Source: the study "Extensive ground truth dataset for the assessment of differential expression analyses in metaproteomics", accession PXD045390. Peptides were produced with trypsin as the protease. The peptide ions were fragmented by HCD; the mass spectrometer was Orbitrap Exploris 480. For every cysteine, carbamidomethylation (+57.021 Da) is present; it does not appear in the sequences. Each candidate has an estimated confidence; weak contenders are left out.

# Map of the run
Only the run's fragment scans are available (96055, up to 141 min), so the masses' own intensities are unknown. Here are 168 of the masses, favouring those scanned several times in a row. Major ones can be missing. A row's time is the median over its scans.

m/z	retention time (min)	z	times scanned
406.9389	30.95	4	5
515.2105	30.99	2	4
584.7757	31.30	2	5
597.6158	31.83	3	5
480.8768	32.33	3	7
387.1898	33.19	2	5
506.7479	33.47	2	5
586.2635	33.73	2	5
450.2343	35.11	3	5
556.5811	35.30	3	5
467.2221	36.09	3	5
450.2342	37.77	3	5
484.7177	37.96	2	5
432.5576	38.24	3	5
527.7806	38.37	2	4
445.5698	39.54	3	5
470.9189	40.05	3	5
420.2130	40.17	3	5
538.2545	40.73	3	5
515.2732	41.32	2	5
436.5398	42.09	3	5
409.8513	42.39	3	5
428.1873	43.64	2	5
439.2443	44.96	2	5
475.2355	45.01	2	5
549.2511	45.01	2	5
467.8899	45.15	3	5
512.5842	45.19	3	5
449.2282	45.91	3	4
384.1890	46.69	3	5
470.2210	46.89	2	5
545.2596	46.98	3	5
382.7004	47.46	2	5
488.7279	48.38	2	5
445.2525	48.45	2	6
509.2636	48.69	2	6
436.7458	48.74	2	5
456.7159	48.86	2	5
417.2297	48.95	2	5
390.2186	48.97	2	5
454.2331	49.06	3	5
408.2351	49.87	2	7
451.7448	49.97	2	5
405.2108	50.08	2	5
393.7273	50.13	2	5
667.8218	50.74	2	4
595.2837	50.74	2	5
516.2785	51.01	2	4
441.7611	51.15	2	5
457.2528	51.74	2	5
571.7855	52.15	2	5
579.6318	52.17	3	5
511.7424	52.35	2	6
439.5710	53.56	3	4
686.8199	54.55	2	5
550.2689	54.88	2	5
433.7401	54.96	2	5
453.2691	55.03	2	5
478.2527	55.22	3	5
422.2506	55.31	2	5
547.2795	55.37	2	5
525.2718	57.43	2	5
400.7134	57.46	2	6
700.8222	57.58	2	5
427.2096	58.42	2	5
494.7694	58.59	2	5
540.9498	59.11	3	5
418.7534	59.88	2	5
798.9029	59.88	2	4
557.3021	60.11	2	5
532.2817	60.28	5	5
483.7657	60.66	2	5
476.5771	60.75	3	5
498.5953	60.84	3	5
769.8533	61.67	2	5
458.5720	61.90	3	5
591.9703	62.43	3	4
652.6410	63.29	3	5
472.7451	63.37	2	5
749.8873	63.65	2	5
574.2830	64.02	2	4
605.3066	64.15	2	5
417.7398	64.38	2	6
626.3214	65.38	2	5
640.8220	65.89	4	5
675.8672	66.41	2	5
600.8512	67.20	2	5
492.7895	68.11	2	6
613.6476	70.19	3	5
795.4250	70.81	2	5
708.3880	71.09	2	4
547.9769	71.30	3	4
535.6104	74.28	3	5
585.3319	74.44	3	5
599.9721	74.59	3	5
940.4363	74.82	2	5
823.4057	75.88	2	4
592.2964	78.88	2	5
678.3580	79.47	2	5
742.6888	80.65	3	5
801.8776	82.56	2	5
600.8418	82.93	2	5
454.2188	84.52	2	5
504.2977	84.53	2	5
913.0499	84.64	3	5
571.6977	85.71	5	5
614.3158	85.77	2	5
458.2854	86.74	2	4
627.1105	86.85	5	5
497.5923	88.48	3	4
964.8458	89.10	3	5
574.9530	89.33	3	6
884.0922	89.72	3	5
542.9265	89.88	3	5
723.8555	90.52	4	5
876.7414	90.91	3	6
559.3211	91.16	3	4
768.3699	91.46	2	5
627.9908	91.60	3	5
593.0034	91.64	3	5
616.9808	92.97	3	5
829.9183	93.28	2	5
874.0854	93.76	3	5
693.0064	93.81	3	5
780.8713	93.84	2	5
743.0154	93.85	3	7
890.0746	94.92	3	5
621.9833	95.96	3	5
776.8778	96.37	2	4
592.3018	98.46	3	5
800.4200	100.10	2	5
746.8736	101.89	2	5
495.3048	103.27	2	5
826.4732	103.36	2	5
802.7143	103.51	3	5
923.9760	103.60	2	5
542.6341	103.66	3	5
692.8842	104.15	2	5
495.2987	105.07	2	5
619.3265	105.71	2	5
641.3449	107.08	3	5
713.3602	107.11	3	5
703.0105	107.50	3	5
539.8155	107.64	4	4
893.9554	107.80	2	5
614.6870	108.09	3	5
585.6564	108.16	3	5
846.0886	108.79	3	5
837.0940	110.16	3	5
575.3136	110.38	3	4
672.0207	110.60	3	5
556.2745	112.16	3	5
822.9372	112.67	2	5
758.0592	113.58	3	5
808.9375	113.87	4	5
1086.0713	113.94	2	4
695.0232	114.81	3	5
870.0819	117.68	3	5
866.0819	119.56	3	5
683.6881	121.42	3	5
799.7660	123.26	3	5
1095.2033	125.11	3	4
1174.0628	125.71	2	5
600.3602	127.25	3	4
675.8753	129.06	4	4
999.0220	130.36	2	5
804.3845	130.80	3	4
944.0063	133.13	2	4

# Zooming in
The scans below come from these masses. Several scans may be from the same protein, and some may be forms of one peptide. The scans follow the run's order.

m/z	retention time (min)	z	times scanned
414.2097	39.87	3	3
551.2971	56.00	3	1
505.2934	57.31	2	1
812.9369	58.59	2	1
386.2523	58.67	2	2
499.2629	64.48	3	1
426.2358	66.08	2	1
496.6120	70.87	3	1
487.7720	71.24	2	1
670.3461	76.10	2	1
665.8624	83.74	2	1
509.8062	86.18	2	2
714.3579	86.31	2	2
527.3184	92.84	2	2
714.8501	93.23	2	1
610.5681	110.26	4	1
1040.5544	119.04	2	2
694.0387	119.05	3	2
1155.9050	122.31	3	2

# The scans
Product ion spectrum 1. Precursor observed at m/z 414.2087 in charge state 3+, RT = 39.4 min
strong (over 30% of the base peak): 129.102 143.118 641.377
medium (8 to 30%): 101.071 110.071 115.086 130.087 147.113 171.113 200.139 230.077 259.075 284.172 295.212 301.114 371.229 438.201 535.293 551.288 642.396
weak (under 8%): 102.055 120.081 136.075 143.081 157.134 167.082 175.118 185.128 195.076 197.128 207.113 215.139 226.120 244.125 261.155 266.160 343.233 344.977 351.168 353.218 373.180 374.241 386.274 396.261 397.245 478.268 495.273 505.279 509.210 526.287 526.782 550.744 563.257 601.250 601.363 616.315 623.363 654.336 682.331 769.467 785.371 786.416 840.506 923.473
Proposed peptides:
1. [Acetyl]-M[Oxidation]KIECFINK [medium]
2. AVIGDNCNIHK [very low]
From: Carboxymuconolactone decarboxylase (ERS852557_00871, A0A174NX46, Bacteroides thetaiotaomicron), if the peptide is right
Fragment assignments (top candidate): y1-H2O (129.102), y1 (147.113), y1-NH3 (130.087), imm(F) (120.081), imm(E) (102.055), y2 (261.155), y3 (374.241), y8^2 (526.287), y2-NH3 (244.125), b3-H2O^2 (207.113), y7 (923.473)

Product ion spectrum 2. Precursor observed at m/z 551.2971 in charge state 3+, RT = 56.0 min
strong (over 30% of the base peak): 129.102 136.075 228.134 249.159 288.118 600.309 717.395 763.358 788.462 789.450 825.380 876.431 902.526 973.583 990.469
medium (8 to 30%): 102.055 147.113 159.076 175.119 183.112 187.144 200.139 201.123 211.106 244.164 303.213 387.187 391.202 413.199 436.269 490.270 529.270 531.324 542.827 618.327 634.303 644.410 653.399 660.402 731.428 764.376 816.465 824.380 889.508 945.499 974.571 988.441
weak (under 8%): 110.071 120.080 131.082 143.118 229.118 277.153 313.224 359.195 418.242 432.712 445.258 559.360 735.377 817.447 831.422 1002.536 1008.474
Proposed peptides:
1. RIGSDAYTGSLLDKR [high]
From: Oxidoreductase (RL4586, Q1MAG9, Rhizobium johnstonii)
Fragment assignments: imm(Y) (136.075), b6 (600.309), y7 (788.462), b10-H2O (990.469), y2 (303.213), y8 (889.508), y1 (175.119), y4 (531.324), b5 (529.270), y5 (644.410), y8^2 (445.258), b10 (1008.474), b8^2 (432.712), y3 (418.242)
Likely interfering peptide: TGEVVQVM[Oxidation]PK/2 at m/z 552.29, with y1 (147.113), b2 (159.076), y2 (244.164), b3 (288.118), b4 (387.187), y3 (391.202), y4 (490.270), y5 (618.327), y6 (717.395), y7 (816.465), y8 (945.499)

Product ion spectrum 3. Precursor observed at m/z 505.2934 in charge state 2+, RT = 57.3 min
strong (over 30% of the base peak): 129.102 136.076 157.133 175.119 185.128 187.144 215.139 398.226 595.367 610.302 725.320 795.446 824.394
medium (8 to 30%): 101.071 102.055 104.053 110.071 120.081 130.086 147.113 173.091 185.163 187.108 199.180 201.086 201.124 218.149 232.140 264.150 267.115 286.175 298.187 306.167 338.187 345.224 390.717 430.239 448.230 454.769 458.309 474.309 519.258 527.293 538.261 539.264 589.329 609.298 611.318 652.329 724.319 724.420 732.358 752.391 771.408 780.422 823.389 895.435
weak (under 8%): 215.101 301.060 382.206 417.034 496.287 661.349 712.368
Proposed peptides:
1. TLAEHILGR [high]
From: Oxidoreductase (RL4586, Q1MAG9, Rhizobium johnstonii)
Fragment assignments: y7 (795.446), a2 (187.144), b2 (215.139), y7^2 (398.226), y5 (595.367), y1 (175.119), y4 (458.309), imm(H) (110.071), y3 (345.224), y8^2 (454.769), y5^2 (298.187), b3 (286.175), y2 (232.140), imm(E) (102.055), precursor-H2O^2 (496.287)

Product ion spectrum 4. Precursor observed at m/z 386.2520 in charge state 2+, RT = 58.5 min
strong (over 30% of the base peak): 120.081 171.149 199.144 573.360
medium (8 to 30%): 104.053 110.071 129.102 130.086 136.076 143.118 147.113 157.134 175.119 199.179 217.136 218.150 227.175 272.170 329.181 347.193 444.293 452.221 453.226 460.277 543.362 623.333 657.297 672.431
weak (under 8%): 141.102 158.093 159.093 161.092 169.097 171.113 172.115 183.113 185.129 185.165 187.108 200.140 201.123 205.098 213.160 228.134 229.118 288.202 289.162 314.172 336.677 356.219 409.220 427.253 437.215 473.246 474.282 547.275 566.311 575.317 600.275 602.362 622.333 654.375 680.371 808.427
Proposed peptides:
1. VVLLEAK [high]
From: Oxidoreductase (RL4586, Q1MAG9, Rhizobium johnstonii)
Fragment assignments: a2 (171.149), y5 (573.360), b2 (199.144), y2 (218.150), y6 (672.431), y1-H2O (129.102), y4 (460.277), y1 (147.113), internal LL-CO (199.179), y3 (347.193), internal LL (227.175), y3-H2O (329.181), y1-NH3 (130.086), internal LLE (356.219), y2-H2O (200.140), internal LLEA (427.253), y2-NH3 (201.123), internal VL (213.160), internal VL-CO (185.165), internal LEA (314.172)

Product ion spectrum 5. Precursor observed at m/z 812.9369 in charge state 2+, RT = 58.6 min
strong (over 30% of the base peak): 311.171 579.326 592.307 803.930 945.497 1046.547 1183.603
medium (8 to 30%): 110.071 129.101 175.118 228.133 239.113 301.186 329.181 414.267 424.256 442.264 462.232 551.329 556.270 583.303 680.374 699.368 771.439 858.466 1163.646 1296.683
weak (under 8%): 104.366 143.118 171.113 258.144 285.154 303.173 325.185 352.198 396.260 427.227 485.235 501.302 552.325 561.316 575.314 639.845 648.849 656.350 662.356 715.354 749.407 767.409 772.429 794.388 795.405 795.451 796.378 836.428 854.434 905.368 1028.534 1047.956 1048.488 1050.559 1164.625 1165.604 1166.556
Proposed peptides:
1. AGVTIHTSSPVIGTER [high]
From: Oxidoreductase (RL4586, Q1MAG9, Rhizobium johnstonii)
Fragment assignments: y10 (1046.547), y11 (1183.603), y9 (945.497), precursor-H2O^2 (803.930), b6 (579.326), b4-H2O (311.171), y11^2 (592.307), y7 (771.439), b4 (329.181), b5-H2O (424.256), y8 (858.466), a6 (551.329), b7 (680.374), a4 (301.186), y11-H2O^2 (583.303), y1 (175.118), y4 (462.232), imm(H) (110.071), y13^2 (699.368), a5 (414.267), y12 (1296.683), b3 (228.133), b5 (442.264), b12 (1163.646), internal HT (239.113), b9 (854.434), b8 (767.409), y5 (575.314), y11-H2O (1165.604), internal GVT (258.144), internal TIH (352.198), b9-H2O (836.428), b7-H2O (662.356), y12-H2O^2 (639.845), b6-H2O (561.316), b11 (1050.559), internal IG (171.113), y10-H2O (1028.534), y12^2 (648.849), internal IG-CO (143.118)

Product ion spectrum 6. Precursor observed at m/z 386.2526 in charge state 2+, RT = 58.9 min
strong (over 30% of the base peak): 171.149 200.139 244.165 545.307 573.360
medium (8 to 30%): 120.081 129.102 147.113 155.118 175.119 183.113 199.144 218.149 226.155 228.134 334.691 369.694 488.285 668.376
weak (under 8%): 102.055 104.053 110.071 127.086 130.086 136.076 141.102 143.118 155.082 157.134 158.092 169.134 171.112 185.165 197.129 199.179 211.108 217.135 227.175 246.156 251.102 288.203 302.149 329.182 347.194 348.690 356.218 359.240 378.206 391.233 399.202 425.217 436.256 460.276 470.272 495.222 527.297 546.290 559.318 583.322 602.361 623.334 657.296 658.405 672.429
Same precursor as scan 4 and at about the same time. Shared peaks include scan 4's b2, y1, y2, y3, y4, y5 and y6.
Proposed peptides:
1. VVLLEAK [high]
From: Oxidoreductase (RL4586, Q1MAG9, Rhizobium johnstonii)
Fragment assignments: y2-H2O (200.139), a2 (171.149), y5 (573.360), y1-H2O (129.102), y1 (147.113), b2 (199.144), y2 (218.149), y6 (672.429), y4 (460.276), imm(E) (102.055), y1-NH3 (130.086), y3-H2O (329.182), y3 (347.194)

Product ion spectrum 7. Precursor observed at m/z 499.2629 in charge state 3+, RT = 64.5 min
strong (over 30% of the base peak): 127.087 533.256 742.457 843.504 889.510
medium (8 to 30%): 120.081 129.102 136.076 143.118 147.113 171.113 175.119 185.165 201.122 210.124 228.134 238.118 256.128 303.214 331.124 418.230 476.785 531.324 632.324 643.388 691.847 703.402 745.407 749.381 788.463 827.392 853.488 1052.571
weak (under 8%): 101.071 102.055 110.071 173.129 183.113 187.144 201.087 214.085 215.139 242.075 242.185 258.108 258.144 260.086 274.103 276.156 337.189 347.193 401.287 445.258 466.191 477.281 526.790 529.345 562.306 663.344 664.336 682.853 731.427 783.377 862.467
Against scan 2, this peptide measures about 156.10 Da lighter. Shared peaks include scan 2's y1, y2, y4, y7, y8 and y8^2.
Proposed peptides:
1. IGSDAYTGSLLDKR [high]
From: Oxidoreductase (RL4586, Q1MAG9, Rhizobium johnstonii)
Fragment assignments: y8 (889.510), y7 (788.463), imm(Y) (136.076), a2 (143.118), y2 (303.214), b2 (171.113), y1 (175.119), y13^2 (691.847), internal GSDA (331.124), y9 (1052.571), y4 (531.324), internal GSD (260.086), y12^2 (663.344), internal SDA (274.103), internal GSD-H2O (242.075), y9^2 (526.790), b3 (258.144), y10^2 (562.306), y8^2 (445.258)

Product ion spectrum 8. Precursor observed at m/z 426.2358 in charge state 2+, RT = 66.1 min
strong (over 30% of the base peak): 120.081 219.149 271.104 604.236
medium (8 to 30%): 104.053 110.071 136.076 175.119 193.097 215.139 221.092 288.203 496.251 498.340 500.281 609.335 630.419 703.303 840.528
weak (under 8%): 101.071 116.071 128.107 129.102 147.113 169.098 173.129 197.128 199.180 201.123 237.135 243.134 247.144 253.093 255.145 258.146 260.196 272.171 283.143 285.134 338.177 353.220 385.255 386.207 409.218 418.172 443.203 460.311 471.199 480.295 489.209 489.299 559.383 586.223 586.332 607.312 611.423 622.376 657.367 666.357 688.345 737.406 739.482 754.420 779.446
Proposed peptides:
1. EILSSFR [low]
From: Oxidoreductase (RL4586, Q1MAG9, Rhizobium johnstonii), if the peptide is right
Fragment assignments: imm(F) (120.081), y4 (496.251), y5 (609.335), a2 (215.139), y1 (175.119), b2 (243.134), y3 (409.218)
Likely interfering peptide: VTVHTQIILPR/3 at m/z 426.26, with b2 (201.123), y2 (272.171), y3 (385.255), y4 (498.340), y5 (611.423), b6 (666.357), y6 (739.482), b7 (779.446), y7 (840.528)

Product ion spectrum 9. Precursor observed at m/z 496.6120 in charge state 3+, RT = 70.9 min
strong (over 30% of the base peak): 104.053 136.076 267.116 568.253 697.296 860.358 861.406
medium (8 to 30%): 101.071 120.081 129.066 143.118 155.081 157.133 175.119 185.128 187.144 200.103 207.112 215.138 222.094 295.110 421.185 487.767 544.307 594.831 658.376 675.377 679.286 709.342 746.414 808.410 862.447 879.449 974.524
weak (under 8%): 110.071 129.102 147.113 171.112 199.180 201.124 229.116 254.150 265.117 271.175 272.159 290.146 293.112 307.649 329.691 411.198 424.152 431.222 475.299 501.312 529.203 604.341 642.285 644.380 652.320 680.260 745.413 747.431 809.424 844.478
Proposed peptides:
1. GAAVTLLDAAETAKR picked at isotope +1 [high]
From: Oxidoreductase (RL4586, Q1MAG9, Rhizobium johnstonii)
Fragment assignments: b3 (200.103), y1 (175.119), b2 (129.066), a2 (101.071), y9 (974.524), y11^2 (594.831), y7 (746.414), y9^2 (487.767), y6 (675.377), y10^2 (544.307), y5 (604.341), y8^2 (431.222), y4 (475.299), internal AVT-H2O (254.150), internal AVT (272.159)

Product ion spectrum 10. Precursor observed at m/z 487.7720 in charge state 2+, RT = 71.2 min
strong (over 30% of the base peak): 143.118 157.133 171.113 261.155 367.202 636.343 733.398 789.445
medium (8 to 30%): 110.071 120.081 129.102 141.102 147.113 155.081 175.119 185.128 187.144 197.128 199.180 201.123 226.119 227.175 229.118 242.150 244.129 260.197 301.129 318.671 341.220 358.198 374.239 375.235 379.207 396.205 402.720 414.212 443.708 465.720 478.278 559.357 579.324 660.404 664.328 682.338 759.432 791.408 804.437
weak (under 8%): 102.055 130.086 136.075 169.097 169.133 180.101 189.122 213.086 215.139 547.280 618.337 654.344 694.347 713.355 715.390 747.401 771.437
Proposed peptides:
1. GIAPGTVFGR [high]
From: Oxidoreductase (RL4586, Q1MAG9, Rhizobium johnstonii)
Fragment assignments: y7 (733.398), y7^2 (367.202), b2 (171.113), a2 (143.118), internal IA-CO (157.133), y6 (636.343), y7-H2O^2 (358.198), imm(F) (120.081), y8 (804.437), internal IA (185.128), y1 (175.119), y5 (579.324), b3 (242.150), internal PG (155.081), y8^2 (402.720), y3 (379.207), y4 (478.278), internal APG (226.119), internal AP-CO (141.102), internal TV (201.123), internal AP (169.097), y7-H2O (715.390), y6-H2O (618.337)

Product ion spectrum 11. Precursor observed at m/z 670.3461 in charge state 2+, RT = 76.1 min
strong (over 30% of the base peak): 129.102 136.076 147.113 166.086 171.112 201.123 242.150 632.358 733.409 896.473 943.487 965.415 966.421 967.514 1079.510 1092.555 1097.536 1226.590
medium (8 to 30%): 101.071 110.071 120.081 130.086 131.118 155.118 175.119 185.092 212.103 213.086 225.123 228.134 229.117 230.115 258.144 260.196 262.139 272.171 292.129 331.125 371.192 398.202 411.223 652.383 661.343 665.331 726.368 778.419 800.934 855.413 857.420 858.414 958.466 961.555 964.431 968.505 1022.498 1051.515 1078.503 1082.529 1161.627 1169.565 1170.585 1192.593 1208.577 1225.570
Against scan 7, this peptide measures about 156.09 Da lighter. Shared peaks include scan 7's b2 and b3. Moved by the same mass: scan 7's y8 to 733.409 (y7 here), y9 to 896.473 (y8 here).
Proposed peptides:
1. IGSDAYTGSLLDK [fairly high]
From: Oxidoreductase (RL4586, Q1MAG9, Rhizobium johnstonii)
Fragment assignments: imm(Y) (136.076), y1 (147.113), y1-H2O (129.102), y12 (1226.590), y8 (896.473), y7 (733.409), b2 (171.112), y6 (632.358), y9 (967.514), y11 (1169.565), y1-NH3 (130.086), y10 (1082.529), y12-H2O (1208.577), y2 (262.139), internal GSDA (331.125), b3 (258.144)

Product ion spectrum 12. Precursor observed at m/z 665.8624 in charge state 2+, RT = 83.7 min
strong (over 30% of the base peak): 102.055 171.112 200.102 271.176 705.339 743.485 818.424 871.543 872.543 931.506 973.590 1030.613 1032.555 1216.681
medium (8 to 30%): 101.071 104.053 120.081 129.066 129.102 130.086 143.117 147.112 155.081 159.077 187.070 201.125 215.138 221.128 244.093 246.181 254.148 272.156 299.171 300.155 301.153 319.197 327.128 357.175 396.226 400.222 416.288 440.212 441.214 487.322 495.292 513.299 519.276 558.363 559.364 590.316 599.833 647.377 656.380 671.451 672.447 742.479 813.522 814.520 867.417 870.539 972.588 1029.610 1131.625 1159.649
Proposed peptides:
1. GAAVTLLDAAETAK [high]
From: Oxidoreductase (RL4586, Q1MAG9, Rhizobium johnstonii)
Fragment assignments: y10 (1032.555), b3 (200.102), y8 (818.424), y7 (705.339), y9 (931.506), imm(E) (102.055), a4 (271.176), y1 (147.112), b2 (129.066), y1-H2O (129.102), y6 (590.316), b4 (299.171), y3 (319.197), y11 (1131.625), y2-NH3 (201.125), b6-H2O (495.292), b5 (400.222), y1-NH3 (130.086), b6 (513.299), y5 (519.276), a2 (101.071)
Likely interfering peptide: LGEGTGAALAAGIVK/2 at m/z 664.38, with b2 (171.112), y2 (246.181), b3 (300.155), b4 (357.175), y4 (416.288), y5 (487.322), y6 (558.363), y8 (742.479), y9 (813.522), y10 (870.539)

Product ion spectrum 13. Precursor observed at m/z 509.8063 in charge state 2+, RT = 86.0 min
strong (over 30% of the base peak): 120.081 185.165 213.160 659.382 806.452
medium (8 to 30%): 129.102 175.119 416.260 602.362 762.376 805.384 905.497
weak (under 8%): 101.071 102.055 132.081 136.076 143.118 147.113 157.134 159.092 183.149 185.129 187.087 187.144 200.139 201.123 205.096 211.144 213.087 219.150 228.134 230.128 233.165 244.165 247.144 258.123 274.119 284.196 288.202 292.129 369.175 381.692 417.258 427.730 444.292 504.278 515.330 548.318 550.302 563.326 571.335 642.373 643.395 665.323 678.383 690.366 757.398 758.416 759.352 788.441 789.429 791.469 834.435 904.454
Proposed peptides:
1. LVFGSVGALR [high]
From: Oxidoreductase (RL4586, Q1MAG9, Rhizobium johnstonii)
Fragment assignments: y8 (806.452), a2 (185.165), y7 (659.382), b2 (213.160), imm(F) (120.081), y4 (416.260), y6 (602.362), y1 (175.119), y5 (515.330), internal AL-CO (157.134), internal AL (185.129), internal FG (205.096), y8-NH3 (789.429), internal VGA (228.134), b5 (504.278), internal VF-CO (219.150), y8-H2O (788.441), internal FGS (292.129), internal FGS-H2O (274.119), y2 (288.202), internal VF (247.144)

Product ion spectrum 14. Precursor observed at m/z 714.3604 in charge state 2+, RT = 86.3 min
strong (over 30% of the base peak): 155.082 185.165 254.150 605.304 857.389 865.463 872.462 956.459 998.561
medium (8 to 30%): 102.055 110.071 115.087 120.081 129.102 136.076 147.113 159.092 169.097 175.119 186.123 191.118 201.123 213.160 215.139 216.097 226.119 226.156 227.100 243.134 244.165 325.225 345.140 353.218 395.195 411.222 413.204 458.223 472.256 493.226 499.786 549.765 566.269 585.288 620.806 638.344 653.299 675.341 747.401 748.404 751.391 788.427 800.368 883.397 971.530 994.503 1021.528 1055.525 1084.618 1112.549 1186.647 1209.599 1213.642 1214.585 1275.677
Proposed peptides:
1. FAPGVVGFSGYNGR [high]
From: Oxidoreductase (RL4586, Q1MAG9, Rhizobium johnstonii)
Fragment assignments: y8 (857.389), y9 (956.459), y12^2 (605.304), internal PGV (254.150), y6 (653.299), imm(F) (120.081), y7 (800.368), internal PGVV (353.218), y11 (1112.549), y12 (1209.599), internal APG (226.119), y1 (175.119), y5 (566.269), a2 (191.118), imm(Y) (136.076), y10 (1055.525), b5 (472.256)
Likely interfering peptide: TNELVGWVQGTPK/2 at m/z 714.88, with y1 (147.113), b2 (216.097), y2 (244.165), b3 (345.140), b4 (458.223), y8 (872.462), y9 (971.530), y10 (1084.618)

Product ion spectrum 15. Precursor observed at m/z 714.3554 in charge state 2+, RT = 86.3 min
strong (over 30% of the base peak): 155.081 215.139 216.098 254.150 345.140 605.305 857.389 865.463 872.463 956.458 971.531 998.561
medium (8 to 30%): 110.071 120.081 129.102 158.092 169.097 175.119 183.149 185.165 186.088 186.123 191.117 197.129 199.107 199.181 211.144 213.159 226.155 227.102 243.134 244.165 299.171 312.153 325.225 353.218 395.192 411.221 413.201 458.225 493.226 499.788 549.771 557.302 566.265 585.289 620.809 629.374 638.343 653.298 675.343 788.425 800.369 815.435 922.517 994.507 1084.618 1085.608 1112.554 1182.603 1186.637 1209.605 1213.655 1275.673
The same precursor as scan 14 and at about the same time. Recurring here: that scan's y5, y6, y7, y8, y9, y11, y12 and y12^2.
Proposed peptides:
1. FAPGVVGFSGYNGR [high]
From: Oxidoreductase (RL4586, Q1MAG9, Rhizobium johnstonii)
Fragment assignments: y8 (857.389), y9 (956.458), internal PGV (254.150), y12^2 (605.305), y6 (653.298), imm(F) (120.081), internal PGVV (353.218), y11 (1112.554), y12 (1209.605), y7 (800.369), a2 (191.117), y5 (566.265), y1 (175.119), y1-NH3 (158.092)
Likely interfering peptide: TNELVGWVQGTPK/2 at m/z 714.88, with b2 (216.098), y2 (244.165), b3 (345.140), b4 (458.225), y8 (872.463), y9 (971.531), y10 (1084.618), y11 (1213.655)

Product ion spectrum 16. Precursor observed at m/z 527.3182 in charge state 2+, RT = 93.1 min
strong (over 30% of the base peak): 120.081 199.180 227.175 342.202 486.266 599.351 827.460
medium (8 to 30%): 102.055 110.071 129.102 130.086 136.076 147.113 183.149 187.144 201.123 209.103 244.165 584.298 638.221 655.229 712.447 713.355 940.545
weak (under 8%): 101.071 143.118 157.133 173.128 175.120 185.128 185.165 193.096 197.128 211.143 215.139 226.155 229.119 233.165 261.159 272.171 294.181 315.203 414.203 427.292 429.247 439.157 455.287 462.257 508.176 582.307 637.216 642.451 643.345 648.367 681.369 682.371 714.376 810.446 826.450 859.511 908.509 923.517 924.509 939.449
Proposed peptides:
1. LLDLLGNAPK [high]
From: Oxidoreductase (RL4586, Q1MAG9, Rhizobium johnstonii)
Fragment assignments: y8 (827.460), a2 (199.180), b3 (342.202), y5 (486.266), y6 (599.351), b2 (227.175), y1-H2O (129.102), y2 (244.165), y9 (940.545), y1 (147.113), internal LD-CO (201.123), y1-NH3 (130.086), y9-NH3 (923.517), y3 (315.203), internal LD (229.119), b4 (455.287), a4 (427.292), y2-H2O (226.155), y4 (429.247)

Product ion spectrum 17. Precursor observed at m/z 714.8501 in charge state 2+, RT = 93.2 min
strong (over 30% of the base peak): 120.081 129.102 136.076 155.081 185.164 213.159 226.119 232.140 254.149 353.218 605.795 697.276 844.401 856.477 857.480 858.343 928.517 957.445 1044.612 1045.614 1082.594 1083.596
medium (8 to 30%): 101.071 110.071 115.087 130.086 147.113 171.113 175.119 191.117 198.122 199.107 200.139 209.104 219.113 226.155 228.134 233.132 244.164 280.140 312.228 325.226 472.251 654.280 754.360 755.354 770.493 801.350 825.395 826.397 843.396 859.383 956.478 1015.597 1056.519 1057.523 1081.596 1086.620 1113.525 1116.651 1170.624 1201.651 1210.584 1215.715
Compared with scan 14, this peptide measures about 0.98 Da heavier. The peaks in common include that scan's b5 and y1. Shifted by that mass: that scan's y6 to 654.280, y7 to 801.350, y9 to 957.445, y10 to 1056.519, y11 to 1113.525.
Proposed peptides:
1. FAPGVVGFSGYN[Deamidated]GR [high]
From: Oxidoreductase (RL4586, Q1MAG9, Rhizobium johnstonii)
Fragment assignments: y9 (957.445), y12^2 (605.795), internal PGV (254.149), internal APG (226.119), imm(F) (120.081), y2 (232.140), imm(Y) (136.076), internal PGVV (353.218), y6 (654.280), y12 (1210.584), y11 (1113.525), y1 (175.119), a2 (191.117), y10 isotope (1057.523), y7 (801.350), y10 (1056.519), b5 (472.251), b2 (219.113)

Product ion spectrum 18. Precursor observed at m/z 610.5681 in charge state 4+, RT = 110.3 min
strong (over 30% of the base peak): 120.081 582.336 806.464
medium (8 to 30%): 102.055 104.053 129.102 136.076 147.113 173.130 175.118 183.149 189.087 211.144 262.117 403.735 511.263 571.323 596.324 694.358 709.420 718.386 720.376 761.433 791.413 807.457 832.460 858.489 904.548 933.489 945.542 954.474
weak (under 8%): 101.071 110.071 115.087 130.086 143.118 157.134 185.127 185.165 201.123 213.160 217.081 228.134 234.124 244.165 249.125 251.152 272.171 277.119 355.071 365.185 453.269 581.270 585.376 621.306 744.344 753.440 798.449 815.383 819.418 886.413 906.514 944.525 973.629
Proposed peptides:
1. SEQVHLPYFNFATVPLGHNLR [high]
From: Oxidoreductase (RL4586, Q1MAG9, Rhizobium johnstonii)
Fragment assignments: imm(F) (120.081), y7 (806.464), imm(Y) (136.076), y7^2 (403.735), b8 (954.474), y5 (596.324), y6 (709.420), b6 (694.358), imm(E) (102.055), b7 (791.413), a2 (189.087), y1 (175.118), b5 (581.270), imm(H) (110.071), imm(Q) (101.071), y8^2 (453.269), b2 (217.081)

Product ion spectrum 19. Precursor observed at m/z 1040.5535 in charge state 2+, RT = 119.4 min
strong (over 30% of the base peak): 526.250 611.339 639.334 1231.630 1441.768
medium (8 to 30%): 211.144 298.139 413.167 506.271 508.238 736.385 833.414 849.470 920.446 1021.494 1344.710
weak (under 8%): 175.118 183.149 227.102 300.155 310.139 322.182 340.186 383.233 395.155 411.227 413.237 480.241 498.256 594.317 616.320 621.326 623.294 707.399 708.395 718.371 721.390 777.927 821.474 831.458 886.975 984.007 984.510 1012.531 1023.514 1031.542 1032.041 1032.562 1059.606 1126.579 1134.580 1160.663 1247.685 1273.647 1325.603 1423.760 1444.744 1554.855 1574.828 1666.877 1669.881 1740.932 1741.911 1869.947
Proposed peptides:
1. LPEADLPLPLTSPTEPSFR [high]
From: Oxidoreductase (RL4586, Q1MAG9, Rhizobium johnstonii)
Fragment assignments: y13 (1441.768), y11 (1231.630), b5 (526.250), b6 (639.334), a6 (611.339), b8 (849.470), y4 (506.271), internal PEAD (413.167), y7 (833.414), internal PEA (298.139), y8 (920.446), y9 (1021.494), b2 (211.144), b5-H2O (508.238), b7 (736.385), y12 (1344.710), y14 (1554.855), a2 (183.149), b3 (340.186), y15 (1669.881), internal PE (227.102), a5 (498.256), a8 (821.474), y18^2 isotope (984.510), y11^2 (616.320), b4 (411.227), a7 (708.395), y18^2 (984.007), b6-H2O (621.326), y10 (1134.580), y1 (175.118), y13^2 (721.390), y14^2 (777.927), y17 (1869.947), b10 (1059.606), precursor-NH3^2 (1032.041), b15 (1574.828), b12 (1247.685), b7-H2O (718.371), internal ADL (300.155), b8-H2O (831.458), y13-H2O (1423.760), precursor-H2O^2 (1031.542), b11 (1160.663)
Likely interfering peptide: SQM[Oxidation]DKYDLLTNPGLIAAFNPPTELGSPSK/3 at m/z 1040.86, with y10 (1012.531), y11 (1126.579), y12 (1273.647), b11 (1325.603)

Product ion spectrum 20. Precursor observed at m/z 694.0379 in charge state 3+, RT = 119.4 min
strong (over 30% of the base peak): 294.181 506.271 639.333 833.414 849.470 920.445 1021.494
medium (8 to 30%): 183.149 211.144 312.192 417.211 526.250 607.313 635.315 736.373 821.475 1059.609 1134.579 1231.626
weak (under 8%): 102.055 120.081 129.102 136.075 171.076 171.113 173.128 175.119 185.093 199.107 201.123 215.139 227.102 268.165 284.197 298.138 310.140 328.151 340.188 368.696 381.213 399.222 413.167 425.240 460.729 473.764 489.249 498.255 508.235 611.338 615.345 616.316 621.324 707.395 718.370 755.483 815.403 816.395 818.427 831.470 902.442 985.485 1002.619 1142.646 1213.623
Same neutral mass as scan 19, at another charge and at about the same time. Recurring here: scan 19's y1, y4, y7, y8, y9, y10, y11 and y11^2.
Proposed peptides:
1. LPEADLPLPLTSPTEPSFR [high]
From: Oxidoreductase (RL4586, Q1MAG9, Rhizobium johnstonii)
Fragment assignments: b8 (849.470), y7 (833.414), y9 (1021.494), y8 (920.445), b6 (639.333), y4 (506.271), y7^2 (417.211), a2 (183.149), b2 (211.144), b5 (526.250), a3 (312.192), y11 (1231.626), y5 (635.315), y10 (1134.579), a8 (821.475), b10 (1059.609), y11-H2O^2 (607.313), y11^2 (616.316), imm(F) (120.081), y1 (175.119), a6 (611.338), internal PEAD (413.167), internal PEA (298.138), internal PT (199.107), b5-H2O (508.235), y7-H2O (815.403), internal PE (227.102), y8^2 (460.729), b7-H2O (718.370), internal PT-CO (171.113), b6-H2O (621.324), y4-NH3 (489.249), internal PLTS (399.222), b11-H2O (1142.646), y11-H2O (1213.623), y7-NH3 (816.395), internal PTE-H2O (310.140), a5 (498.255), b3 (340.188), imm(E) (102.055), internal PTE (328.151), y8-H2O (902.442), internal SP (185.093), internal LT (215.139)

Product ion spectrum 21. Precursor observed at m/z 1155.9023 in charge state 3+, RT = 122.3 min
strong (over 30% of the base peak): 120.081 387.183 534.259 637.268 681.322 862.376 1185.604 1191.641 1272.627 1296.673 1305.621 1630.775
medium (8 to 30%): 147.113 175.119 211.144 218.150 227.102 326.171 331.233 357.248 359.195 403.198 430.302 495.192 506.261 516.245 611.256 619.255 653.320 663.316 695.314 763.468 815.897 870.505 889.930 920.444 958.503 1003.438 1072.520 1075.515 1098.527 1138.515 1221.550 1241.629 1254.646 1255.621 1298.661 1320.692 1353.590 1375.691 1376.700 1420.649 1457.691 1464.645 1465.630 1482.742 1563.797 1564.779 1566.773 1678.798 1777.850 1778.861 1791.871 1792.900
Proposed peptides: unidentified
Seems to contain ions of: DTGLFFPIDPGANASIGGM[Oxidation]ASTR/2 at m/z 1156.05, with y1 (175.119), b5 (534.259), b6 (681.322), y7 (695.314), y14 (1305.621), y15 (1420.649), y18 (1777.850)

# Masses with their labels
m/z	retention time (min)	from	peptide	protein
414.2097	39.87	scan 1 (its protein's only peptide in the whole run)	[Acetyl]-M[Oxidation]KIECFINK (uncertain)	Carboxymuconolactone decarboxylase (A0A174NX46), if the peptide is right (rests on one peptide)
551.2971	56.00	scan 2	RIGSDAYTGSLLDKR	Oxidoreductase (Q1MAG9)
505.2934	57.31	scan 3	TLAEHILGR	Oxidoreductase (Q1MAG9)
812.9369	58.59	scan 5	AGVTIHTSSPVIGTER	Oxidoreductase (Q1MAG9)
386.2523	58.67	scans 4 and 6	VVLLEAK	Oxidoreductase (Q1MAG9)
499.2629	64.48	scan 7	IGSDAYTGSLLDKR	Oxidoreductase (Q1MAG9)
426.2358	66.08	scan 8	EILSSFR (uncertain)	Oxidoreductase (Q1MAG9), if the peptide is right
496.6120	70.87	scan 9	GAAVTLLDAAETAKR picked at isotope +1	Oxidoreductase (Q1MAG9)
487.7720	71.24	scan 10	GIAPGTVFGR	Oxidoreductase (Q1MAG9)
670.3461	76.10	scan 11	IGSDAYTGSLLDK	Oxidoreductase (Q1MAG9)
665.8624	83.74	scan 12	GAAVTLLDAAETAK	Oxidoreductase (Q1MAG9)
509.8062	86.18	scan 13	LVFGSVGALR	Oxidoreductase (Q1MAG9)
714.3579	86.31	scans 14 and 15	FAPGVVGFSGYNGR	Oxidoreductase (Q1MAG9)
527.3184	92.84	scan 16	LLDLLGNAPK	Oxidoreductase (Q1MAG9)
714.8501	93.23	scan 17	FAPGVVGFSGYN[Deamidated]GR	Oxidoreductase (Q1MAG9)
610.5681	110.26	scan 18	SEQVHLPYFNFATVPLGHNLR	Oxidoreductase (Q1MAG9)
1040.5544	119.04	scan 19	LPEADLPLPLTSPTEPSFR	Oxidoreductase (Q1MAG9)
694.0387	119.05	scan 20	LPEADLPLPLTSPTEPSFR	Oxidoreductase (Q1MAG9)
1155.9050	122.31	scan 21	unassigned	-

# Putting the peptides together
- Scans 2, 3, 4, 5, 6, 7, 9, 10, 11, 12, 13, 14, 15, 16, 17, 18, 19 and 20: 14 peptides of Oxidoreductase (RL4586, Q1MAG9, Rhizobium johnstonii). These scans cover residues 55-61, 98-107, 151-179, 199-214, 250-270, 298-307 and 355-406 of its 427 residues. Scan 8 may belong here too.